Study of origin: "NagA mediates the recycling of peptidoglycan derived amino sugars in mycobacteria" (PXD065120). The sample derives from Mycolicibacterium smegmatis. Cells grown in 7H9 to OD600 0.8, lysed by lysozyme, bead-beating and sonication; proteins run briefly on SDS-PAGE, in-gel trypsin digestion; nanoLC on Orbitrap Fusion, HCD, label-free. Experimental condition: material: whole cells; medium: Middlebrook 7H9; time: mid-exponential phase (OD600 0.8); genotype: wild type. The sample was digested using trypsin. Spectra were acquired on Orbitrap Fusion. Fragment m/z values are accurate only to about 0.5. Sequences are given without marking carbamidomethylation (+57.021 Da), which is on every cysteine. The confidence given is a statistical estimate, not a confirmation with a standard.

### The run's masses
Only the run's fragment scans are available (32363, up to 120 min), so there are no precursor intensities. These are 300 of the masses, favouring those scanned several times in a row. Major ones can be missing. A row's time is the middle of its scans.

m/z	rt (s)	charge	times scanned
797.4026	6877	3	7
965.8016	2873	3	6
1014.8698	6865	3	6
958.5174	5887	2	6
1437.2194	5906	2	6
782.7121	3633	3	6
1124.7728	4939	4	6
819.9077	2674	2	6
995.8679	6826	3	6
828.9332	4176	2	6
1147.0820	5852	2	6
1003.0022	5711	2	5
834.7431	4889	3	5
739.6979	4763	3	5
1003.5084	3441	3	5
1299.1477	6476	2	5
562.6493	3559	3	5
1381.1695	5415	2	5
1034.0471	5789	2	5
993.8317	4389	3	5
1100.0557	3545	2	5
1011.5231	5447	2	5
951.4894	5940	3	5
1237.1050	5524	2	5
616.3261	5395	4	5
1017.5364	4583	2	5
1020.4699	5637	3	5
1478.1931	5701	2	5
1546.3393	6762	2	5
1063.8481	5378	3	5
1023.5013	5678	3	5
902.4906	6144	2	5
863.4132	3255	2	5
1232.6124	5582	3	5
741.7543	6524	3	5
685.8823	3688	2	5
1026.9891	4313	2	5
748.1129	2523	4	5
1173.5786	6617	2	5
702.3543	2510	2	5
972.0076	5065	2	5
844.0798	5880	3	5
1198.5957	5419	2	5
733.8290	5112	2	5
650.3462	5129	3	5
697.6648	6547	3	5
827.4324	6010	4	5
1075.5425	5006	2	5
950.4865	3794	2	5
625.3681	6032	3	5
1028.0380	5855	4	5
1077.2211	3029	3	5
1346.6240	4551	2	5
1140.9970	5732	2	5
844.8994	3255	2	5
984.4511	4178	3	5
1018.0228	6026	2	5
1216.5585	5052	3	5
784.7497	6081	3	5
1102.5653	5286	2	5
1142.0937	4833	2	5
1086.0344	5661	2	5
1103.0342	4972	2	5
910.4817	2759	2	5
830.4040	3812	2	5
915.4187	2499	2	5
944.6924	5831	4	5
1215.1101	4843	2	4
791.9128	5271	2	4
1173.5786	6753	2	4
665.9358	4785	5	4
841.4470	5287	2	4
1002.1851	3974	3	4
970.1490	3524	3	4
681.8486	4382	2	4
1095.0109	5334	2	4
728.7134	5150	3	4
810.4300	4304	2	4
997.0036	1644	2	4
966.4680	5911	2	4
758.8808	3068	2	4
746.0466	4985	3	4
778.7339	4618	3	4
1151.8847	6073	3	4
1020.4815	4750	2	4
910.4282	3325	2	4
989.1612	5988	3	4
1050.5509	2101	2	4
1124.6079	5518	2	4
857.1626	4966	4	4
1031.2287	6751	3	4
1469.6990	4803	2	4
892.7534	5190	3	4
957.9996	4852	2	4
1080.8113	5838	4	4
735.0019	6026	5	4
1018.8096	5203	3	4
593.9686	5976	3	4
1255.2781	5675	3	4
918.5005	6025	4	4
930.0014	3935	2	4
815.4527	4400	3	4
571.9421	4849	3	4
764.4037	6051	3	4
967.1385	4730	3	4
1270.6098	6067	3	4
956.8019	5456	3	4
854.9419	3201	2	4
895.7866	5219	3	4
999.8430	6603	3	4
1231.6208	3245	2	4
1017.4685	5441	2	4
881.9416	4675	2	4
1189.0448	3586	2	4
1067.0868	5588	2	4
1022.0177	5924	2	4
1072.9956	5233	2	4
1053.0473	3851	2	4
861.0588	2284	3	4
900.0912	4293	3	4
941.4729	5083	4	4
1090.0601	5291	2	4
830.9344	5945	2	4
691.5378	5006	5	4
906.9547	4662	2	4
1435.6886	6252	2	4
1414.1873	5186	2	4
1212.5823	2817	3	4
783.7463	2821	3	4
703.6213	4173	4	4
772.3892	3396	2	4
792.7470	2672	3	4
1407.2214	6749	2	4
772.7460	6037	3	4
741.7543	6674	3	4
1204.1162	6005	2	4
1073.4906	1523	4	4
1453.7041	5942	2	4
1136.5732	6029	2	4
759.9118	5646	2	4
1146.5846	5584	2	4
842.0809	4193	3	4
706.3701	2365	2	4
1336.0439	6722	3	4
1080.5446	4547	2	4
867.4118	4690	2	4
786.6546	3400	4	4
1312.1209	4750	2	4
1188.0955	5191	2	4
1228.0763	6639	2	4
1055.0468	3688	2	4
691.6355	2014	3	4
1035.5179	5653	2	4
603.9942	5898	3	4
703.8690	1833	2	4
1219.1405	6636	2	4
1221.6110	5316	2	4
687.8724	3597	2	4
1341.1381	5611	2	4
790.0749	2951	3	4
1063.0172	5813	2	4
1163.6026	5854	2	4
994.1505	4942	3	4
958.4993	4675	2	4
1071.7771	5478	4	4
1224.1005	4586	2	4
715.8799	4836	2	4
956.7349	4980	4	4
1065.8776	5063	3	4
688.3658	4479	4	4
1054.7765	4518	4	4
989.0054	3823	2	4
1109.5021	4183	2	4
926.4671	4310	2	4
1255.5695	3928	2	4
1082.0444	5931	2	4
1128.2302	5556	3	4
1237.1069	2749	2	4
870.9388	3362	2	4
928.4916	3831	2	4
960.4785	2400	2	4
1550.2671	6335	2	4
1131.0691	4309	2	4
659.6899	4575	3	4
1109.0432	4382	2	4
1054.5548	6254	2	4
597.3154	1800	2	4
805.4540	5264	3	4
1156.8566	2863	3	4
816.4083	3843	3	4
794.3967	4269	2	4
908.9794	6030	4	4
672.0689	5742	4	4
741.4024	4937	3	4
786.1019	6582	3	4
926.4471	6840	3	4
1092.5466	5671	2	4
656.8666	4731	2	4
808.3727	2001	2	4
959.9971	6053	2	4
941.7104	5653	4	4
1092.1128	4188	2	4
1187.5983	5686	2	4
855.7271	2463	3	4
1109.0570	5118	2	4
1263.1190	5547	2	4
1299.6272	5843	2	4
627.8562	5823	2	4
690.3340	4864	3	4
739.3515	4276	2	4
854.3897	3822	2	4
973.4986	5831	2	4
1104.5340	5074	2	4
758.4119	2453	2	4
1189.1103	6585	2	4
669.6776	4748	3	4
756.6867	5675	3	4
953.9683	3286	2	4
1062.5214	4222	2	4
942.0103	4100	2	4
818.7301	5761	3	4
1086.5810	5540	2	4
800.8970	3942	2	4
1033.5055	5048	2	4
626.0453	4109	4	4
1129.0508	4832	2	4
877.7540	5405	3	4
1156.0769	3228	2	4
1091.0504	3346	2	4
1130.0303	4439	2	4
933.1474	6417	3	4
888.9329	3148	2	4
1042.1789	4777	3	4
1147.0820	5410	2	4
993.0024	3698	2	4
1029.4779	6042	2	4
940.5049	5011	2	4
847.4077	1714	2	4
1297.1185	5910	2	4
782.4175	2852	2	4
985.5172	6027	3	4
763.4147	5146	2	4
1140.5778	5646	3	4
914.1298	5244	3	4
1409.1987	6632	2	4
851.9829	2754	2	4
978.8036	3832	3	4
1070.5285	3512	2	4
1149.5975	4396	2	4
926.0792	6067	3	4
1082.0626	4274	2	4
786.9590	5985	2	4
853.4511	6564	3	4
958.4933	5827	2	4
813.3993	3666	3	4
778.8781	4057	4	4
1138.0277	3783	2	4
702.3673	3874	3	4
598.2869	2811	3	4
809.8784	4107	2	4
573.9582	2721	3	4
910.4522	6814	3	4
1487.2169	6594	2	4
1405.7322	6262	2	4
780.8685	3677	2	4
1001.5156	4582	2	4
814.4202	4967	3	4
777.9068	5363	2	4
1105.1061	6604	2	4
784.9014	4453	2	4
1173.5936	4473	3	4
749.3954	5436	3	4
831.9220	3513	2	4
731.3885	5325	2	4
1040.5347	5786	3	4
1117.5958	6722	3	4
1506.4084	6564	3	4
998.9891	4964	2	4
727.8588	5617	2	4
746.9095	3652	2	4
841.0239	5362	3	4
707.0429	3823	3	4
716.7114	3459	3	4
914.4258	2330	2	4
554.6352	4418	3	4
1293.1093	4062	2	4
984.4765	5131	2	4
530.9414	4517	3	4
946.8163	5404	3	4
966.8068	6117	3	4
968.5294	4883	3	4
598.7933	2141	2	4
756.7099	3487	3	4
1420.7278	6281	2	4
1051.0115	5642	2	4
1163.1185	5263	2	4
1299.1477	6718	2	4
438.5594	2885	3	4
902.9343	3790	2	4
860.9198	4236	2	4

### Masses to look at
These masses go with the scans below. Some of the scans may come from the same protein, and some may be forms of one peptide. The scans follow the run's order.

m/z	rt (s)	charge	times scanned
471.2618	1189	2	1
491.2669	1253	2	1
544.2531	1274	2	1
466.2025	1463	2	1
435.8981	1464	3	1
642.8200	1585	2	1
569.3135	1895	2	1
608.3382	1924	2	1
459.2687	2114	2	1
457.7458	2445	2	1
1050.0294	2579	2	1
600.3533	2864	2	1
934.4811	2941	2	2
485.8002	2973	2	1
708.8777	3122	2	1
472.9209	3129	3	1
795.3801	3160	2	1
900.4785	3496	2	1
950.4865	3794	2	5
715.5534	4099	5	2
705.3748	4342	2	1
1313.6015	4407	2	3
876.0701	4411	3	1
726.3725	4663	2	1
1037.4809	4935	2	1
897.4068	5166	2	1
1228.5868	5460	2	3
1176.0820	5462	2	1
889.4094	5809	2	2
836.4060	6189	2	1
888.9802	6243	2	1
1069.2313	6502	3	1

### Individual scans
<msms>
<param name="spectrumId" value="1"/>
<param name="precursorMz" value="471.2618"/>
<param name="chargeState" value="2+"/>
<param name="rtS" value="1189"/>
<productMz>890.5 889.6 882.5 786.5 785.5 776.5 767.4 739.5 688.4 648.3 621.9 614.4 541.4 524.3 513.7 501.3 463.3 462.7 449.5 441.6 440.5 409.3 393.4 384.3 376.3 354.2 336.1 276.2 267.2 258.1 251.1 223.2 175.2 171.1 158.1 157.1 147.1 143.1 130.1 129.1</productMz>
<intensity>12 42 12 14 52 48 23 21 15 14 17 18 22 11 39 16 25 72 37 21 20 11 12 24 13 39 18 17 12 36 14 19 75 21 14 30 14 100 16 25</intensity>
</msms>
Putative peptide: RPSVTPER, confident, 99%
From: ATP/GTP-binding integral membrane protein (MSMEG_2788, A0QW31)
Peaks accounted for: y(1) (175.2); y(6) (688.4); y(7) (785.5); y(7)++ (393.4); b(5) (541.4); b(7) (767.4); y(1)-H2O (157.1); b(5)-NH3 (524.3); a(1) (129.1); a(7) (739.5); precursor-H2O++ (462.7); y(7) isotope (786.5)

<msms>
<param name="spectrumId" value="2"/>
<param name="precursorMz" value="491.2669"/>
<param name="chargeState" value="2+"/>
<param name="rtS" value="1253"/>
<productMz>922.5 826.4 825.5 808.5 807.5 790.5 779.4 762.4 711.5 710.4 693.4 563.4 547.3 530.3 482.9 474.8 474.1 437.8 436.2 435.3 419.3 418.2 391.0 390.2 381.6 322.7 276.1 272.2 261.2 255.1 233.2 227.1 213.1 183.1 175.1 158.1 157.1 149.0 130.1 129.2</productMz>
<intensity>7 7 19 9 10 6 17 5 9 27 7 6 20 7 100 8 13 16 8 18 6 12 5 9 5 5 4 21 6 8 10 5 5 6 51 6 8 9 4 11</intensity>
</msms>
Putative peptide: RDFKPYR, confident, 99%
From: Oxidoreductase, aldo/keto reductase family (MSMEI_6564, I7FNY1)
Peaks accounted for: y(1) (175.1); y(3) (435.3); y(4) (563.4); y(5) (710.4); y(6) (825.5); b(2) (272.2); b(3) (419.3); b(4) (547.3); b(5)++ (322.7); b(6) (807.5); y(1)-H2O (157.1); y(3)-NH3 (418.2); y(5)-NH3 (693.4); b(2)-NH3 (255.1); b(4)-NH3 (530.3); b(6)-NH3 (790.5); a(1) (129.2); a(6) (779.4); y(5) isotope (711.5); y(6) isotope (826.4)

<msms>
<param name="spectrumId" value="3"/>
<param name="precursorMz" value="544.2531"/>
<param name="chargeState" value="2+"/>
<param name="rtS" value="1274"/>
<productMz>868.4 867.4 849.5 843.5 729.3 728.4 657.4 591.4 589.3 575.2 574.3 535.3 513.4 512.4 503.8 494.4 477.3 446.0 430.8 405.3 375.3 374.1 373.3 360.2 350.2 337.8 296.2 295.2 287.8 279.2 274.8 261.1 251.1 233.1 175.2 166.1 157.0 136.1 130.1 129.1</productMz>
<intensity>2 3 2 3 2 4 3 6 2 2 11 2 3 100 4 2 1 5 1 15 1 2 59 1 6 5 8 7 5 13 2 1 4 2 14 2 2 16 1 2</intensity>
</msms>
Putative peptide: YDAM(+15.99)PYRR, confident, 99%
From: Oxidoreductase, aldo/keto reductase family (MSMEI_6564, I7FNY1)
Peaks accounted for: y(1) (175.2); y(3) (494.4); y(4) (591.4); y(4)++ (296.2); y(6)++ (405.3); b(2) (279.2); b(3) (350.2); y(4)-NH3 (574.3); a(2) (251.1); precursor-H2O++ (535.3); y(4)-NH3 isotope (575.2)

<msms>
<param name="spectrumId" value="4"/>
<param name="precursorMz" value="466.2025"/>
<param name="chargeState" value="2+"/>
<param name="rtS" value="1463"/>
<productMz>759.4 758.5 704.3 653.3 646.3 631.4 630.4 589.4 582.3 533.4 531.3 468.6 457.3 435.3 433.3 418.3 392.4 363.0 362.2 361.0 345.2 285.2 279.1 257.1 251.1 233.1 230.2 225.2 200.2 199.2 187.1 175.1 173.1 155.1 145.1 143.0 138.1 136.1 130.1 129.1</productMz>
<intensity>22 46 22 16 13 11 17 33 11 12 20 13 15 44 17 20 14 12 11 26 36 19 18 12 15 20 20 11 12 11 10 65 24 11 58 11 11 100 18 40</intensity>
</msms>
Relative to scan 3, the neutral mass is about 156.10 Da lighter. Recurring here: that scan's b(2) and y(1). Moved by the same mass: scan 3's y(4) to 435.3 (y(3) here).
Putative peptide: YDAM(+15.99)PYR, confident, 99%
From: Oxidoreductase, aldo/keto reductase family (MSMEI_6564, I7FNY1)
Peaks accounted for: y(1) (175.1); y(3) (435.3); y(4) (582.3); y(5) (653.3); b(2) (279.1); y(3)-NH3 (418.3); a(2) (251.1); precursor-H2O++ (457.3)

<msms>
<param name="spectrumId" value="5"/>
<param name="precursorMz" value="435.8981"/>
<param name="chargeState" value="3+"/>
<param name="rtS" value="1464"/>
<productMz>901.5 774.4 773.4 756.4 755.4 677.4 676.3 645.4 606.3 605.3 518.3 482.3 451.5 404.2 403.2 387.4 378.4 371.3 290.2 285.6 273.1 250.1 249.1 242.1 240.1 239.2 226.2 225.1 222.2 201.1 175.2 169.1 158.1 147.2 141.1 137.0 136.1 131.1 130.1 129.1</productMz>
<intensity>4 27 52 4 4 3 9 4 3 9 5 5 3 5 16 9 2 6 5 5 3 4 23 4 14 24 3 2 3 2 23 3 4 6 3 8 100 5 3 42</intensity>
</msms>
Putative peptide: YLQKPASDIDR, confident, 99%
From: Oxidoreductase, aldo/keto reductase family (MSMEI_6564, I7FNY1)
Peaks accounted for: y(1) (175.2); y(2) (290.2); y(3) (403.2); y(4) (518.3); y(5) (605.3); y(6) (676.3); y(7) (773.4); y(7)++ (387.4); y(8) (901.5); y(8)++ (451.5); y(1)-NH3 (158.1); y(7)-H2O (755.4); y(7)-NH3 (756.4); a(2) (249.1); imm(Y) (136.1); y(3) isotope (404.2); y(5) isotope (606.3); y(6) isotope (677.4); y(7) isotope (774.4)

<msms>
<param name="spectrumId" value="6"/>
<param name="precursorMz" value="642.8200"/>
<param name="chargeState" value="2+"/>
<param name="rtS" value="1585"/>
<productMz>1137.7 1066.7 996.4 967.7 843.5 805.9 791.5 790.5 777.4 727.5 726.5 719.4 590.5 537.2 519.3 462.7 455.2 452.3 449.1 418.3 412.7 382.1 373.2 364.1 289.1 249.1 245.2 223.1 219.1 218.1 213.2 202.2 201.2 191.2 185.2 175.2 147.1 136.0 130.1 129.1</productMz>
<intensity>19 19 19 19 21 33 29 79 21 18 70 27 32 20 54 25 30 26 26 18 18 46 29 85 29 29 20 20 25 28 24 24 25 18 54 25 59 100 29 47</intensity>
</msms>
Putative peptide: MSYIAEAPM(+15.99)KK, confident, 99%
From: Histidine triad (HIT) protein (MSMEI_2858, I7G0X1)
Peaks accounted for: y(1) (147.1); y(4) (519.3); y(5) (590.5); y(6) (719.4); y(7) (790.5); y(8)++ (452.3); y(9) (1066.7); b(2) (219.1); b(3) (382.1); y(1)-H2O (129.1); b(2)-H2O (201.2); b(3)-H2O (364.1); a(2) (191.2); imm(Y) (136.0); y(7) isotope (791.5)

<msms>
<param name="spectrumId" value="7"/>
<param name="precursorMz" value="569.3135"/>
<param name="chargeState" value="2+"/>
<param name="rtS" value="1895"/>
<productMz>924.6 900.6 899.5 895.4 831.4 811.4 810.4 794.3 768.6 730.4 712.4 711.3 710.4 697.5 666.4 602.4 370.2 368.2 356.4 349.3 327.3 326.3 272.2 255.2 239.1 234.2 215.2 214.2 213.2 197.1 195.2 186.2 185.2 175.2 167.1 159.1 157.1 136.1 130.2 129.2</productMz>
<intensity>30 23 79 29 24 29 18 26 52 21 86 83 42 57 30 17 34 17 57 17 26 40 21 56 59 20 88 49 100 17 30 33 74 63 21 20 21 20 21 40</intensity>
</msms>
Putative peptide: THMAPQLLAR, confident, 99%
From: D-amino acid deaminase (MSMEI_5936, I7GG35)
Peaks accounted for: y(1) (175.2); y(6) (697.5); y(6)++ (349.3); y(7) (768.6); y(8) (899.5); b(2) (239.1); b(3) (370.2); b(6) (666.4); y(1)-H2O (157.1); y(8) isotope (900.6)

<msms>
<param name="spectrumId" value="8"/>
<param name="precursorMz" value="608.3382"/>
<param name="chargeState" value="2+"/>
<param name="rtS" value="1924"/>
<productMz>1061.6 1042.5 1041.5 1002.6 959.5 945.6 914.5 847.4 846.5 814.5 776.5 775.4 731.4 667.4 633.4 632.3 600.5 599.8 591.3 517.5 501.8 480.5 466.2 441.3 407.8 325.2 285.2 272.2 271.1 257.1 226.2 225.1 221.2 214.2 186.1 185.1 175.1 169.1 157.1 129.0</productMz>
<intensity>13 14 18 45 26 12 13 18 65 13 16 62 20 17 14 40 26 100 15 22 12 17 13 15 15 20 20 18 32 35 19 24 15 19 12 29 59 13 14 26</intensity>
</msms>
Putative peptide: VNGVDVDLTKR, confident, 99%
From: Transcriptional regulatory protein PrrA (prrA, A0R407)
Peaks accounted for: y(1) (175.1); y(4) (517.5); y(5) (632.3); y(6) (731.4); y(7) (846.5); y(8) (945.6); y(9) (1002.6); y(9)++ (501.8); b(2) (214.2); b(3) (271.1); b(10) (1041.5); y(1)-H2O (157.1); y(2)-H2O (285.2); precursor-H2O++ (599.8); y(5) isotope (633.4); y(7) isotope (847.4); b(10) isotope (1042.5)

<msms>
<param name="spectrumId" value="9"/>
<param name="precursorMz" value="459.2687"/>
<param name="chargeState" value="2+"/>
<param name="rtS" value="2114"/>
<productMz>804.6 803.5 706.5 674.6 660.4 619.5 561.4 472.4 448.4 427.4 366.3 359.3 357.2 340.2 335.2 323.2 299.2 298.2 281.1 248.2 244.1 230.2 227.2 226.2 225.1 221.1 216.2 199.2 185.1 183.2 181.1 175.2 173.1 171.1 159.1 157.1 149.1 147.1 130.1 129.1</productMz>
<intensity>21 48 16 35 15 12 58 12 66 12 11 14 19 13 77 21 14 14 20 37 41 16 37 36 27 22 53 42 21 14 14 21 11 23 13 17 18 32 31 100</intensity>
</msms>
Putative peptide: NELIISTK, confident, 99%
From: Oxidoreductase, aldo/keto reductase family (MSMEI_6564, I7FNY1)
Peaks accounted for: y(1) (147.1); y(2) (248.2); y(3) (335.2); y(4) (448.4); y(5) (561.4); y(6) (674.6); y(7) (803.5); b(2) (244.1); b(3) (357.2); y(1)-H2O (129.1); y(2)-H2O (230.2); b(2)-H2O (226.2); b(2)-NH3 (227.2); b(3)-NH3 (340.2); a(2) (216.2); y(7) isotope (804.6)

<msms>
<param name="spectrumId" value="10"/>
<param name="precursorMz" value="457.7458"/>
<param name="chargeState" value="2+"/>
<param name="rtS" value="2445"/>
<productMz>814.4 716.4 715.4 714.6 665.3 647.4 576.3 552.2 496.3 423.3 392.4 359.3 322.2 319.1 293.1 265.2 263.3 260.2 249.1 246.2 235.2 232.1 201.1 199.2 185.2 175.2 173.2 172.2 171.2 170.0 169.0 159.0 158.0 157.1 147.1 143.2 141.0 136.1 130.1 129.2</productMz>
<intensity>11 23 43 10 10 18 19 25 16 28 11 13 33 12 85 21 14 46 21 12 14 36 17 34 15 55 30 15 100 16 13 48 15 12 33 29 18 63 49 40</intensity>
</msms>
Putative peptide: GLPASWAGR, leaning, 75%
From: D-amino acid deaminase (MSMEI_5936, I7GG35), if the peptide is right
Peaks accounted for: y(1) (175.2); y(2) (232.1); y(5) (576.3); y(6) (647.4); b(2) (171.2); y(1)-H2O (157.1); b(7)-H2O (665.3); a(2) (143.2); imm(W) (159.0)

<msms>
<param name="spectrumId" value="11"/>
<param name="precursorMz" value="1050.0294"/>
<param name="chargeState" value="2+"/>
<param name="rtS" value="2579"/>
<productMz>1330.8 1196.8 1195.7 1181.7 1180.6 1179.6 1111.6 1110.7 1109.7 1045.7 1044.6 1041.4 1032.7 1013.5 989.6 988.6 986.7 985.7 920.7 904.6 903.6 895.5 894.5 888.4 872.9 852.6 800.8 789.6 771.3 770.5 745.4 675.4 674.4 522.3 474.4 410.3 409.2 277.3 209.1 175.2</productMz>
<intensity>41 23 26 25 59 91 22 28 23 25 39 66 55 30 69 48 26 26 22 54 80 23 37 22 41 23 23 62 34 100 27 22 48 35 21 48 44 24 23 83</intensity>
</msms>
Putative peptide: HRDLPPAPEPLSDAEVAER, confident, 99%
From: ATP/GTP-binding integral membrane protein (MSMEG_2788, A0QW31)
Peaks accounted for: y(1) (175.2); y(4) (474.4); y(6) (674.4); y(9) (989.6); y(17)++ (903.6); b(3) (409.2); b(4) (522.3); b(9) (1013.5); b(10) (1110.7); b(2)-NH3 (277.3); b(7)-NH3 (770.5); a(11) (1195.7); y(15)++ or y(7) (789.6); precursor-H2O++ (1041.4); y(6) isotope (675.4); b(7)-NH3 isotope (771.3); b(10) isotope (1111.6)

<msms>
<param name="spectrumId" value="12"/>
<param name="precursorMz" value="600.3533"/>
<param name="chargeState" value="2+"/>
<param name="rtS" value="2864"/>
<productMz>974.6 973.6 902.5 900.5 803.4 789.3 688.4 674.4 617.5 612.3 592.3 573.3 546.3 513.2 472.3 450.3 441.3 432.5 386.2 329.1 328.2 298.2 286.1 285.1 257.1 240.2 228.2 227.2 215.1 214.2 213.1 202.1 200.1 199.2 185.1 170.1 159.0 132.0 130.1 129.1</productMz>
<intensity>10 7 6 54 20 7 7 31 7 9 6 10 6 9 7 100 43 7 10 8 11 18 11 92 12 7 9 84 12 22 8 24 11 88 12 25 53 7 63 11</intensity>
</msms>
Putative peptide: LLALTAAAQEKA, confident, 99%
From: ATP/GTP-binding integral membrane protein (MSMEG_2788, A0QW31)
Peaks accounted for: y(5) (546.3); y(6) (617.5); y(7) (688.4); y(8) (789.3); y(9) (902.5); y(10) (973.6); b(2) (227.2); b(3) (298.2); y(8)-H2O++ (386.2); a(2) (199.2)

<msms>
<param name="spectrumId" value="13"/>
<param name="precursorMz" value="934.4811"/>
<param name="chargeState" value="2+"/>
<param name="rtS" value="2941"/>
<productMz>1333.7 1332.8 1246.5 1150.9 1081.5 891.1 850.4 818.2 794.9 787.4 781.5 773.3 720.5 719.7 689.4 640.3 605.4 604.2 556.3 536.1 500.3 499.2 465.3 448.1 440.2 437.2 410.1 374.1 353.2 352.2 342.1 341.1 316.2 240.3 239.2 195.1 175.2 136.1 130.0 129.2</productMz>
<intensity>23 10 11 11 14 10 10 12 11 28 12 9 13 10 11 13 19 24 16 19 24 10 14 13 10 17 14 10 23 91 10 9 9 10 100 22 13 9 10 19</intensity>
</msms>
Putative peptide: THLLASTYYTLSQGNAK, fairly confident, 90%
From: ATP/GTP-binding integral membrane protein (MSMEG_2788, A0QW31)
Peaks accounted for: y(6) (604.2); y(8) (818.2); y(8)++ (410.1); y(12) (1332.8); b(2) (239.2); b(3) (352.2); b(4) (465.3); b(5) (536.1); y(1)-H2O (129.2); y(5)-H2O (499.2); y(5)-NH3 (500.3); b(11)-H2O (1246.5); b(12)-H2O (1333.7); a(4) (437.2); imm(Y) (136.1); b(3) isotope (353.2)

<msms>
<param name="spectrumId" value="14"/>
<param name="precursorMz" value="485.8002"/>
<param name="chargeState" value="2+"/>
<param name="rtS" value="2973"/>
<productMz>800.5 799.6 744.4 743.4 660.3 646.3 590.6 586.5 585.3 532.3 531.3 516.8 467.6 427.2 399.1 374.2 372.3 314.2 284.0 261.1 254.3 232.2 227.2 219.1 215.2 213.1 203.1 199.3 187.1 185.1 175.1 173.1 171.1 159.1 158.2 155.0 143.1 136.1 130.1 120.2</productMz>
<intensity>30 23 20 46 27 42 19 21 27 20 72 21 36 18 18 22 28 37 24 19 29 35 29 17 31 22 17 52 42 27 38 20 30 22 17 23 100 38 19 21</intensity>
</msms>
Putative peptide: AVDVVLLNK, leaning, 70%
From: Hydrogenase accessory protein HypB (MSMEI_2214, I7G7P8), if the peptide is right
Peaks accounted for: y(2) (261.1); y(3) (374.2); y(7) (800.5); b(2) (171.1); y(1)-NH3 (130.1); a(2) (143.1)

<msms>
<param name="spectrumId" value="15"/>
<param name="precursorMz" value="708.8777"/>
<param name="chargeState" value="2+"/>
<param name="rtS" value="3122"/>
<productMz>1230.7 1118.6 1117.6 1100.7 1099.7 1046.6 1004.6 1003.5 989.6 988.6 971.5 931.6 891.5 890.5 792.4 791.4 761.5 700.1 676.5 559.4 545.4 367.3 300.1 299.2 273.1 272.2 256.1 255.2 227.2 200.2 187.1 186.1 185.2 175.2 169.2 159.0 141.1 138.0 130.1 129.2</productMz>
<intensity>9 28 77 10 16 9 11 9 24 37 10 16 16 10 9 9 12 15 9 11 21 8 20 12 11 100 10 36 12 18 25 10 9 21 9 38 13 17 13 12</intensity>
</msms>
Putative peptide: WIEGGLTDELRK, confident, 99%
From: Oxidoreductase, aldo/keto reductase family (MSMEI_6564, I7FNY1)
Peaks accounted for: y(4) (545.4); y(6) (761.5); y(8) (931.6); y(9) (988.6); y(10) (1117.6); y(10)++ (559.4); y(11) (1230.7); b(2) (300.1); y(1)-H2O (129.2); y(1)-NH3 (130.1); y(9)-NH3 (971.5); a(2) (272.2); precursor-H2O++ (700.1); y(9) isotope (989.6); y(10) isotope (1118.6)

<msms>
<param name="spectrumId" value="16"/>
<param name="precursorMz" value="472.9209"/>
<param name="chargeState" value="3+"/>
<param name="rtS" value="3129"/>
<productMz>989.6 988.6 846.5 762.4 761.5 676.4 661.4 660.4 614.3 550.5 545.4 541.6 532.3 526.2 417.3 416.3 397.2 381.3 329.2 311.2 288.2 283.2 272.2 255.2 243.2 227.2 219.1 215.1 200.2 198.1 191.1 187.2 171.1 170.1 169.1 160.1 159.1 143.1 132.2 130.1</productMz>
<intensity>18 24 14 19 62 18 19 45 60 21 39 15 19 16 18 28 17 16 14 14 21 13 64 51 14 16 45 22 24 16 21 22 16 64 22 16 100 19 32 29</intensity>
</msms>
Same neutral mass as scan 15, at another charge and at about the same time. Shared peaks include that scan's y(4), y(6) and y(9).
Putative peptide: WIEGGLTDELRK, fairly confident, 90%
From: Oxidoreductase, aldo/keto reductase family (MSMEI_6564, I7FNY1)
Peaks accounted for: y(3) (416.3); y(4) (545.4); y(5) (660.4); y(6) (761.5); y(6)++ (381.3); y(9) (988.6); b(3)++ (215.1); b(6)++ (329.2); y(1)-NH3 (130.1); y(10)-H2O++ (550.5); a(2) (272.2); imm(W) (159.1); y(5) isotope (661.4); y(6) isotope (762.4); y(9) isotope (989.6)

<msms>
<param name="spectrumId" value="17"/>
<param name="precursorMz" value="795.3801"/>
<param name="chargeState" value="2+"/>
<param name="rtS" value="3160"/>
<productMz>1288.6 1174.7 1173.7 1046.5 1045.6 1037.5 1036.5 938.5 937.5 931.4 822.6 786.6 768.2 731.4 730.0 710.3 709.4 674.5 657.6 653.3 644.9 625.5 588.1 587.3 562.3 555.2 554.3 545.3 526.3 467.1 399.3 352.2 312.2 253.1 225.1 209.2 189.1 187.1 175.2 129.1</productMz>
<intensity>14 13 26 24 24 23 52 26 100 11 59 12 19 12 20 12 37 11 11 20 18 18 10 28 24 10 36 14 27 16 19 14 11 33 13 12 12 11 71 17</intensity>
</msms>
Putative peptide: MGIDHVDIFYSHR, confident, 99%
From: Oxidoreductase, aldo/keto reductase family (MSMEI_6564, I7FNY1)
Peaks accounted for: y(1) (175.2); y(2) (312.2); y(3) (399.3); y(4) (562.3); y(5) (709.4); y(6) (822.6); y(7) (937.5); y(8) (1036.5); y(9) (1173.7); y(10) (1288.6); y(10)++ (644.9); y(12)++ (730.0); b(2) (189.1); b(5) (554.3); b(6) (653.3); b(7) (768.2); y(4)-NH3 (545.3); a(5) (526.3); y(9)++ or b(10)-H2O++ (587.3); precursor-H2O++ (786.6); b(5) isotope (555.2); y(5) isotope (710.3); y(7) isotope (938.5); y(8) isotope (1037.5); y(9) isotope (1174.7)

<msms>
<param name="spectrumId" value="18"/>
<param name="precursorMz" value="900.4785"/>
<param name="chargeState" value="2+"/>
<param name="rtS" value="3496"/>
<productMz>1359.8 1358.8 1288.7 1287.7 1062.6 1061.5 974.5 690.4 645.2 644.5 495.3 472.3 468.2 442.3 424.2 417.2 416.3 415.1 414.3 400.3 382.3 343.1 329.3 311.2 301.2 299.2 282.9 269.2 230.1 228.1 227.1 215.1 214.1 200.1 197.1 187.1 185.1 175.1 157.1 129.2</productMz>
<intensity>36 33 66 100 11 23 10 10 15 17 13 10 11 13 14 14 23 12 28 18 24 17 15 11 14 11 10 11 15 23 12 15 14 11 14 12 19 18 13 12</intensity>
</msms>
Putative peptide: LTAGVAPESTTAAVDQLR, fairly confident, 90%
From: nicotinamidase (pncA, I7FN79)
Peaks accounted for: y(1) (175.1); y(3) (416.3); y(9) (974.5); y(10) (1061.5); y(12) (1287.7); y(12)++ (644.5); y(13) (1358.8); b(2) (215.1); b(4) (343.1); b(5) (442.3); y(1)-H2O (157.1); b(2)-H2O (197.1); b(3)-NH3 (269.2); b(5)-H2O (424.2); b(6)-H2O (495.3); a(2) (187.1); a(5) (414.3); y(10) isotope (1062.6); y(12) isotope (1288.7)

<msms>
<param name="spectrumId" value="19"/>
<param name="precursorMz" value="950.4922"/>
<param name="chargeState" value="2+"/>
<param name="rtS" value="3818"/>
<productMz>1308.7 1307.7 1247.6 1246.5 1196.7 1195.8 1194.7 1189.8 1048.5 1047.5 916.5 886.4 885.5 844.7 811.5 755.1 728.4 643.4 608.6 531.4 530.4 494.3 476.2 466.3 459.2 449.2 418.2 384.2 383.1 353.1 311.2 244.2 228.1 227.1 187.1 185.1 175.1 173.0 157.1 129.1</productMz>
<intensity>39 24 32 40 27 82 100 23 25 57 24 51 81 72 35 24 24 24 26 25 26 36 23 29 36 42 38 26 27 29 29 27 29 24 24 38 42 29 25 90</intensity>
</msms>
Putative peptide: GVSIAATSNTLPEQLGEGR, fairly confident, 90%
From: ATP/GTP-binding integral membrane protein (MSMEG_2788, A0QW31)
Peaks accounted for: y(1) (175.1); y(4) (418.2); y(8) (885.5); b(2) (157.1); b(3) (244.2); b(3)-NH3 (227.1); a(2) (129.1); y(8) isotope (886.4)

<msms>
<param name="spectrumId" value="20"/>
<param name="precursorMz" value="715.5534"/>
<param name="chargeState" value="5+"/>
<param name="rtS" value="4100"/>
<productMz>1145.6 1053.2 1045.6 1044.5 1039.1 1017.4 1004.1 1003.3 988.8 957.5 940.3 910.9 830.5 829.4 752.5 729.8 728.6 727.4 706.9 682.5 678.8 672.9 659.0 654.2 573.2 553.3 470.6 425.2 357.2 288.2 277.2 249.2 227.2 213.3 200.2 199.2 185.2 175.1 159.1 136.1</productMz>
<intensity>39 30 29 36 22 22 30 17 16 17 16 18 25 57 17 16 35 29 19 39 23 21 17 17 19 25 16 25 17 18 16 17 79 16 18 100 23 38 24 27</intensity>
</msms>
Putative peptide: TESVQAAKDITVEMLSYEPDTVEAHLNEALNR, tentative, 60%
From: Mce associated membrane protein (MSMEG_5207, A0R2R5), if the peptide is right
Peaks accounted for: y(1) (175.1); y(7) (829.4); y(28)+++ (1053.2); b(11)++ (573.2); b(14)++ (752.5); imm(Y) (136.1); y(7) isotope (830.5)

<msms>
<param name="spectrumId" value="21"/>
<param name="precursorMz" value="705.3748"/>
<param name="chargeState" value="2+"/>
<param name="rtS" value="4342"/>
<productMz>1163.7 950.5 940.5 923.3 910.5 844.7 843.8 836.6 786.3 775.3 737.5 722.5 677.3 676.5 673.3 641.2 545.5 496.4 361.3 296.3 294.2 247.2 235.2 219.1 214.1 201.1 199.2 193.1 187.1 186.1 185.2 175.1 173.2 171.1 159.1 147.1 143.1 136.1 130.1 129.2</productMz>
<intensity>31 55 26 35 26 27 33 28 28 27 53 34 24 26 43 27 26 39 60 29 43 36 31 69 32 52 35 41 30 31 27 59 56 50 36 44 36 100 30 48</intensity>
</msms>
Putative peptide: FVNVNVASFDAVK, confident, 99%
From: acetolactate synthase (MSMEI_4545, I7GDW7)
Peaks accounted for: y(1) (147.1); y(7) (737.5); y(8) (836.6); y(9) (950.5); y(11) (1163.7); b(2) (247.2); b(3) (361.3); b(6) (673.3); y(1)-H2O (129.2); a(2) (219.1)

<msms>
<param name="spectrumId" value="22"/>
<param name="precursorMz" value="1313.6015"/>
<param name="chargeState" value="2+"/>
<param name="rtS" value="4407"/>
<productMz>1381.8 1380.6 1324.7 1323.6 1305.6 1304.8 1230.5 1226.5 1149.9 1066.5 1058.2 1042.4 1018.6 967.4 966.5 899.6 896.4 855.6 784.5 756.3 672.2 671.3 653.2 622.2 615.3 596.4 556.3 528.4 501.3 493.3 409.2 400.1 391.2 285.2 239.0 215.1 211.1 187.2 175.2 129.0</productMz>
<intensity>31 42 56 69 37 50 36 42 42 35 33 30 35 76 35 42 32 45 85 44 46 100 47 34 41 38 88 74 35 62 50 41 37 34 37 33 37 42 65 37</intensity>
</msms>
Putative peptide: GITHFDLANNYGPPYGSAEENFGR, confident, 99%
From: Oxidoreductase, aldo/keto reductase family (MSMEI_6564, I7FNY1)
Peaks accounted for: y(1) (175.2); y(4) (493.3); y(5) (622.2); y(9) (966.5); y(11) (1226.5); y(12) (1323.6); y(13) (1380.6); b(4) (409.2); b(5) (556.3); b(6) (671.3); b(7) (784.5); b(8) (855.6); b(4)-H2O (391.2); precursor-H2O++ (1304.8); b(6) isotope (672.2); y(12) isotope (1324.7); y(13) isotope (1381.8)

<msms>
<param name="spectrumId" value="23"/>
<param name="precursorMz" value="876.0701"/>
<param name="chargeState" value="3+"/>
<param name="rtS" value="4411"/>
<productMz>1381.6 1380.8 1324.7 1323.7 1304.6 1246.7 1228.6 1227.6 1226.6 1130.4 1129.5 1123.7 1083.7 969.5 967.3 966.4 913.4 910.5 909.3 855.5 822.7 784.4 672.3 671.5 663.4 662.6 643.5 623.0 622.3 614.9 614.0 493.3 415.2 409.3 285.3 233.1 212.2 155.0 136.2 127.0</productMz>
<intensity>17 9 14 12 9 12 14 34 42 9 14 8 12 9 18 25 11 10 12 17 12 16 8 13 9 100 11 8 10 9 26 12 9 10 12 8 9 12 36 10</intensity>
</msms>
Same neutral mass as scan 22, in a different charge state and at about the same time. Shared peaks include scan 22's b(7), b(8), y(4), y(5), y(9), y(11), y(12) and y(13).
Putative peptide: GITHFDLANNYGPPYGSAEENFGR, confident, 99%
From: Oxidoreductase, aldo/keto reductase family (MSMEI_6564, I7FNY1)
Peaks accounted for: y(4) (493.3); y(5) (622.3); y(8) (909.3); y(9) (966.4); y(10) (1129.5); y(11) (1226.6); y(11)++ (614.0); y(12) (1323.7); y(12)++ (662.6); y(13) (1380.8); b(4) (409.3); b(6) (671.5); b(7) (784.4); b(8) (855.5); b(9) (969.5); b(11) (1246.7); b(12)-H2O++ (643.5); imm(Y) (136.2); y(9) isotope (967.3); y(10) isotope (1130.4); y(11) isotope (1227.6)

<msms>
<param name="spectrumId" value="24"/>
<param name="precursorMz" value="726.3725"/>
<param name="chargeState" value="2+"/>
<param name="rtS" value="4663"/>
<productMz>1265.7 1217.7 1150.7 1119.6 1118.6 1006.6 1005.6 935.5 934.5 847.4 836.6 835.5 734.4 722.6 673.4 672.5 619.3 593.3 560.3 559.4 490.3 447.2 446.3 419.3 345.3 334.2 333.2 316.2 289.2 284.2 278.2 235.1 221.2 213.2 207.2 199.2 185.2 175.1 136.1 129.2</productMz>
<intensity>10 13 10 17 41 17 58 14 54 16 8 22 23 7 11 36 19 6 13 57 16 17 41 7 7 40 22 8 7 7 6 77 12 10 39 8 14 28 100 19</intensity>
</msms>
Putative peptide: AYVLASLDESLDR, confident, 99%
From: Oxidoreductase, aldo/keto reductase family (MSMEI_6564, I7FNY1)
Peaks accounted for: y(1) (175.1); y(4) (490.3); y(5) (619.3); y(6) (734.4); y(7) (847.4); y(8) (934.5); y(9) (1005.6); y(10) (1118.6); y(11) (1217.7); b(2) (235.1); b(3) (334.2); b(4) (447.2); b(3)-H2O (316.2); a(2) (207.2); a(4) (419.3); imm(Y) (136.1); y(8) isotope (935.5); y(9) isotope (1006.6); y(10) isotope (1119.6)

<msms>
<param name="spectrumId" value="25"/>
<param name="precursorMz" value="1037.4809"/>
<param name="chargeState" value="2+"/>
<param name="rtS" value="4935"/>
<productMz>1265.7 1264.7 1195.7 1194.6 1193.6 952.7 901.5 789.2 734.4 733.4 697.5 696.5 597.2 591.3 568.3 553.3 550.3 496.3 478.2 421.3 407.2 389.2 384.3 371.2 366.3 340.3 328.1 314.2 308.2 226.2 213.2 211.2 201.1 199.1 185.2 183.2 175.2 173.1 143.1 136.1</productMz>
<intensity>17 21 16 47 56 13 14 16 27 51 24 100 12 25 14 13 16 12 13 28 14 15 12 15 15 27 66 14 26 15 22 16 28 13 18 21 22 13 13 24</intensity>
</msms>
Putative peptide: GIPDDPAGSAPENFDLATMR, fairly confident, 90%
From: Pyridoxine/pyridoxamine 5'-phosphate oxidase (pdxH, A0R420)
Peaks accounted for: y(1) (175.2); y(3) (407.2); y(4) (478.2); y(5) (591.3); y(10) (1193.6); y(11) (1264.7); y(15)++ (789.2); y(18)++ (952.7); y(3)-H2O (389.2); a(2) (143.1); y(10) isotope (1194.6); y(11) isotope (1265.7)

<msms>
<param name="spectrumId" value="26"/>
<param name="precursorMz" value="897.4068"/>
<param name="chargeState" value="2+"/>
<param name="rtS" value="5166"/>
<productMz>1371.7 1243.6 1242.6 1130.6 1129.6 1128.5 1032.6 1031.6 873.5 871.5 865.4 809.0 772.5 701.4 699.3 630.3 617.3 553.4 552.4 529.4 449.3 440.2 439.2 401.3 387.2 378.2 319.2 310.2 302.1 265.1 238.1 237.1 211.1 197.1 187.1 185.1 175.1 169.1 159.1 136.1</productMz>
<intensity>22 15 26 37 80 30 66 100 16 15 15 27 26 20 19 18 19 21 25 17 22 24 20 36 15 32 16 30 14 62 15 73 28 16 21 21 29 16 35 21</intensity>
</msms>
Putative peptide: AGWDM(+15.99)WPGPYGQLGSR, fairly confident, 90%
From: Oxidoreductase, aldo/keto reductase family (MSMEI_6564, I7FNY1)
Peaks accounted for: y(1) (175.1); y(3) (319.2); y(6) (617.3); y(8)++ (439.2); y(10) (1031.6); y(3)-NH3 (302.1); imm(Y) (136.1); imm(W) (159.1); y(10) isotope (1032.6)

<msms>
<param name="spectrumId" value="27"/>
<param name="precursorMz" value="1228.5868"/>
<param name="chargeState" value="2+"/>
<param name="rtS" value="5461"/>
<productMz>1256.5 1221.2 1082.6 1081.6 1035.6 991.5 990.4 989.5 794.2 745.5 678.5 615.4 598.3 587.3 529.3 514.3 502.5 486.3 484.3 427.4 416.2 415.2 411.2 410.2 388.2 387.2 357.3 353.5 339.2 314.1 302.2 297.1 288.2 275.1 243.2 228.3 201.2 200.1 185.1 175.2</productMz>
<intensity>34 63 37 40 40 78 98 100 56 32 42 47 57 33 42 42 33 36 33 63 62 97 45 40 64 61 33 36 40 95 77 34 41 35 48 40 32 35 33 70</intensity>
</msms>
Putative peptide: ADDLVISGVPFTHDPWMASQNR, fairly confident, 90%
From: Oxidoreductase, aldo/keto reductase family (MSMEI_6564, I7FNY1)
Peaks accounted for: y(1) (175.2); y(8) (989.5); y(12)++ (745.5); y(13)++ (794.2); b(3) (302.2); b(4) (415.2); b(5) (514.3); a(4) (387.2); a(5) or y(4)-H2O (486.3)

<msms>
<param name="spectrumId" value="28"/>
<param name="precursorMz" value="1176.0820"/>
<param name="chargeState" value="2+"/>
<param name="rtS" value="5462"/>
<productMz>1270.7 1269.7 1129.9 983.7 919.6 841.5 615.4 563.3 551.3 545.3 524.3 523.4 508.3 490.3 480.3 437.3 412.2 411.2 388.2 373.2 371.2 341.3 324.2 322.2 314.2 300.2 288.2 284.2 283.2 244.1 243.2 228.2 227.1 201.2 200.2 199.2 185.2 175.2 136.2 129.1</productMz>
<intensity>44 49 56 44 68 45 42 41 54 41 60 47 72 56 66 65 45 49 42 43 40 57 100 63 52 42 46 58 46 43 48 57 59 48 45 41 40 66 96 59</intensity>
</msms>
Putative peptide: GEHLAVNAYASATFPWYQLGR, fairly confident, 90%
From: Pyridoxine/pyridoxamine 5'-phosphate oxidase (pdxH, A0R420)
Peaks accounted for: y(1) (175.2); y(7) (919.6); b(3) (324.2); b(4) (437.3); b(5) (508.3); b(5)-H2O (490.3); a(5) (480.3); imm(Y) (136.2)

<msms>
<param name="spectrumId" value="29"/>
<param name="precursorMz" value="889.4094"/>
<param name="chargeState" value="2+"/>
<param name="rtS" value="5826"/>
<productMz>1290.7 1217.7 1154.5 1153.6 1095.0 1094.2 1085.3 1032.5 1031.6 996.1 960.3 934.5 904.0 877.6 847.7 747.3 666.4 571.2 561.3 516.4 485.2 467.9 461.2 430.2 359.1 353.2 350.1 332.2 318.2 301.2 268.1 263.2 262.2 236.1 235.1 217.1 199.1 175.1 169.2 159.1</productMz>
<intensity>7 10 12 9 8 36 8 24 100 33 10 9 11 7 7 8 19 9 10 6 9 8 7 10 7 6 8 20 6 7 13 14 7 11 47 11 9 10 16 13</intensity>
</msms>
Putative peptide: AGWDMWPGPYGQLGSR, fairly confident, 90%
From: Oxidoreductase, aldo/keto reductase family (MSMEI_6564, I7FNY1)
Peaks accounted for: y(1) (175.1); y(2) (262.2); y(8) (877.6); y(9) (934.5); y(9)++ (467.9); y(10) (1031.6); y(10)++ (516.4); y(11) (1217.7); b(4) (430.2); b(5) (561.3); b(6) (747.3); y(3)-H2O (301.2); imm(W) (159.1); y(10) isotope (1032.5)

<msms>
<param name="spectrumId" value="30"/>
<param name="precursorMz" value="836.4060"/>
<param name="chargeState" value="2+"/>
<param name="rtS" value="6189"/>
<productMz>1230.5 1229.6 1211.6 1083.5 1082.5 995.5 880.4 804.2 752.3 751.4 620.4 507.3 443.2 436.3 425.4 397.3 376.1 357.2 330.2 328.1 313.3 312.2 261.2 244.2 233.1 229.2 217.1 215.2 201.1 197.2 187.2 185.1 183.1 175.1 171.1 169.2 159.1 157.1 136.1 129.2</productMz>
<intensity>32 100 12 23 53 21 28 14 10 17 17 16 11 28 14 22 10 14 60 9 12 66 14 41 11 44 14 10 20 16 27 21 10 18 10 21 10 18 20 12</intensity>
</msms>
Putative peptide: LDTIFSDEMLAGGFR, confident, 99%
From: ATP/GTP-binding integral membrane protein (MSMEG_2788, A0QW31)
Peaks accounted for: y(1) (175.1); y(4) (436.3); y(5) (507.3); y(6) (620.4); y(7) (751.4); y(7)++ (376.1); y(8) (880.4); y(9) (995.5); y(10) (1082.5); y(11) (1229.6); b(2) (229.2); b(3) (330.2); b(4) (443.2); y(1)-H2O (157.1); y(11)-H2O (1211.6); b(3)-H2O (312.2); b(4)-H2O (425.4); a(2) (201.1); y(7) isotope (752.3); y(10) isotope (1083.5); y(11) isotope (1230.5)

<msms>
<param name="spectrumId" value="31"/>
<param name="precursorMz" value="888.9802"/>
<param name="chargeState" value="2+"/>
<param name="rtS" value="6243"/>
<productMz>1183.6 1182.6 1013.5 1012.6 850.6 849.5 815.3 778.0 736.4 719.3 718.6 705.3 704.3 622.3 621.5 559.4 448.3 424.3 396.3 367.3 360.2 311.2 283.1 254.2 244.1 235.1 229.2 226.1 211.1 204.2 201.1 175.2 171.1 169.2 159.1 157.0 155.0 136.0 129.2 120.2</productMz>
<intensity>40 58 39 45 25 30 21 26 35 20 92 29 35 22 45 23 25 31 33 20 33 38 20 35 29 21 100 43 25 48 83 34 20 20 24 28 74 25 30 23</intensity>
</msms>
Putative peptide: EVLPGVGLYLDGGFGVGK, confident, 99%
From: ATP/GTP-binding integral membrane protein (MSMEG_2788, A0QW31)
Peaks accounted for: y(2) (204.2); y(4) (360.2); y(7) (621.5); y(8) (736.4); y(9) (849.5); y(10) (1012.6); y(12) (1182.6); y(15)++ (718.6); b(2) (229.2); y(1)-H2O (129.2); y(8)-NH3 (719.3); b(2)-H2O (211.1); a(2) (201.1); imm(F) (120.2); imm(Y) (136.0); y(7) isotope (622.3); y(12) isotope (1183.6)

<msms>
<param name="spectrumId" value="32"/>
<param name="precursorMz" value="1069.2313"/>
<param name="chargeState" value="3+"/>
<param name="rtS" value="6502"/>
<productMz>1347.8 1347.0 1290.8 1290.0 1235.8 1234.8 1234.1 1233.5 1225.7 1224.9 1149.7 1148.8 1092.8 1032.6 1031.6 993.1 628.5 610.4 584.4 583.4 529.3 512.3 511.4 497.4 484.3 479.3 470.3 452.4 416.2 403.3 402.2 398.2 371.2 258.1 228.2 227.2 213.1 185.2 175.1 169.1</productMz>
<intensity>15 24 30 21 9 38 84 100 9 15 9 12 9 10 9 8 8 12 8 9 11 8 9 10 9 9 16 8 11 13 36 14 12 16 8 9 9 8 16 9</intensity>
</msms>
Putative peptide: VGTSGLLLPAISLGLWYNFGDNRPFDVQR, fairly confident, 90%
From: Oxidoreductase, aldo/keto reductase family (MSMEI_6564, I7FNY1)
Peaks accounted for: y(1) (175.1); y(8) (1031.6); y(18)++ (1092.8); y(21)++ (1233.5); y(22)++ (1290.0); b(3) (258.1); b(7) (628.5); b(8)++ (371.2); b(7)-H2O (610.4); y(3) or b(5) (402.2)

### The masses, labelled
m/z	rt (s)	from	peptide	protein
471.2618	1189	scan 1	RPSVTPER	ATP/GTP-binding integral membrane protein (A0QW31)
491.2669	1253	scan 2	RDFKPYR	Oxidoreductase, aldo/keto reductase family (I7FNY1)
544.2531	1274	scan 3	YDAM(+15.99)PYRR	Oxidoreductase, aldo/keto reductase family (I7FNY1)
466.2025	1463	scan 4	YDAM(+15.99)PYR	Oxidoreductase, aldo/keto reductase family (I7FNY1)
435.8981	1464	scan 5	YLQKPASDIDR	Oxidoreductase, aldo/keto reductase family (I7FNY1)
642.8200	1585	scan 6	MSYIAEAPM(+15.99)KK	Histidine triad (HIT) protein (I7G0X1)
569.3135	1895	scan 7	THMAPQLLAR	D-amino acid deaminase (I7GG35)
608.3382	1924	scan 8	VNGVDVDLTKR	prrA
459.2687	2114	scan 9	NELIISTK	Oxidoreductase, aldo/keto reductase family (I7FNY1)
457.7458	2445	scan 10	GLPASWAGR (uncertain)	D-amino acid deaminase (I7GG35), if the peptide is right
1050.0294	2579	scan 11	HRDLPPAPEPLSDAEVAER	ATP/GTP-binding integral membrane protein (A0QW31)
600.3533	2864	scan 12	LLALTAAAQEKA	ATP/GTP-binding integral membrane protein (A0QW31)
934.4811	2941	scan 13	THLLASTYYTLSQGNAK	ATP/GTP-binding integral membrane protein (A0QW31)
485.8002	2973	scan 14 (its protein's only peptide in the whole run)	AVDVVLLNK (uncertain)	Hydrogenase accessory protein HypB (I7G7P8), if the peptide is right (rests on one peptide)
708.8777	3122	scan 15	WIEGGLTDELRK	Oxidoreductase, aldo/keto reductase family (I7FNY1)
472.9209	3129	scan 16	WIEGGLTDELRK	Oxidoreductase, aldo/keto reductase family (I7FNY1)
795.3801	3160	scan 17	MGIDHVDIFYSHR	Oxidoreductase, aldo/keto reductase family (I7FNY1)
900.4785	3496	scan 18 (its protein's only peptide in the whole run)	LTAGVAPESTTAAVDQLR	pncA (rests on one peptide)
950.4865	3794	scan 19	GVSIAATSNTLPEQLGEGR	ATP/GTP-binding integral membrane protein (A0QW31)
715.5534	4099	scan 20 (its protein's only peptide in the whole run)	TESVQAAKDITVEMLSYEPDTVEAHLNEALNR (uncertain)	Mce associated membrane protein (A0R2R5), if the peptide is right (rests on one peptide)
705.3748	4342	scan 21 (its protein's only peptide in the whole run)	FVNVNVASFDAVK	acetolactate synthase (I7GDW7) (rests on one peptide)
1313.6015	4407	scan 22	GITHFDLANNYGPPYGSAEENFGR	Oxidoreductase, aldo/keto reductase family (I7FNY1)
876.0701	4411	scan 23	GITHFDLANNYGPPYGSAEENFGR	Oxidoreductase, aldo/keto reductase family (I7FNY1)
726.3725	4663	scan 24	AYVLASLDESLDR	Oxidoreductase, aldo/keto reductase family (I7FNY1)
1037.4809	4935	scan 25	GIPDDPAGSAPENFDLATMR	pdxH
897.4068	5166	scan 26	AGWDM(+15.99)WPGPYGQLGSR	Oxidoreductase, aldo/keto reductase family (I7FNY1)
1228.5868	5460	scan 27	ADDLVISGVPFTHDPWMASQNR	Oxidoreductase, aldo/keto reductase family (I7FNY1)
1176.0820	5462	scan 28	GEHLAVNAYASATFPWYQLGR	pdxH
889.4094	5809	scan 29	AGWDMWPGPYGQLGSR	Oxidoreductase, aldo/keto reductase family (I7FNY1)
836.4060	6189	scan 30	LDTIFSDEMLAGGFR	ATP/GTP-binding integral membrane protein (A0QW31)
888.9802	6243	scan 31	EVLPGVGLYLDGGFGVGK	ATP/GTP-binding integral membrane protein (A0QW31)
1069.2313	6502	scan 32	VGTSGLLLPAISLGLWYNFGDNRPFDVQR	Oxidoreductase, aldo/keto reductase family (I7FNY1)

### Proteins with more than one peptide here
- Scans 1, 11, 12, 13, 19, 30 and 31: 7 peptides of ATP/GTP-binding integral membrane protein (MSMEG_2788, A0QW31). These scans cover residues 14-21, 78-112, 170-188, 217-235, 310-324 and 334-345 of its 345 residues.
- Scans 2, 3, 4, 5, 9, 15, 16, 17, 22, 23, 24, 26, 27, 29 and 32: 12 peptides of Oxidoreductase, aldo/keto reductase family (MSMEI_6564, I7FNY1). These scans cover residues 2-60, 70-93, 97-153, 216-227 and 247-257 of its 356 residues.
- Scans 25 and 28: 2 peptides of Pyridoxine/pyridoxamine 5'-phosphate oxidase (pdxH, A0R420). These scans cover residues 2-21 and 105-125 of its 230 residues.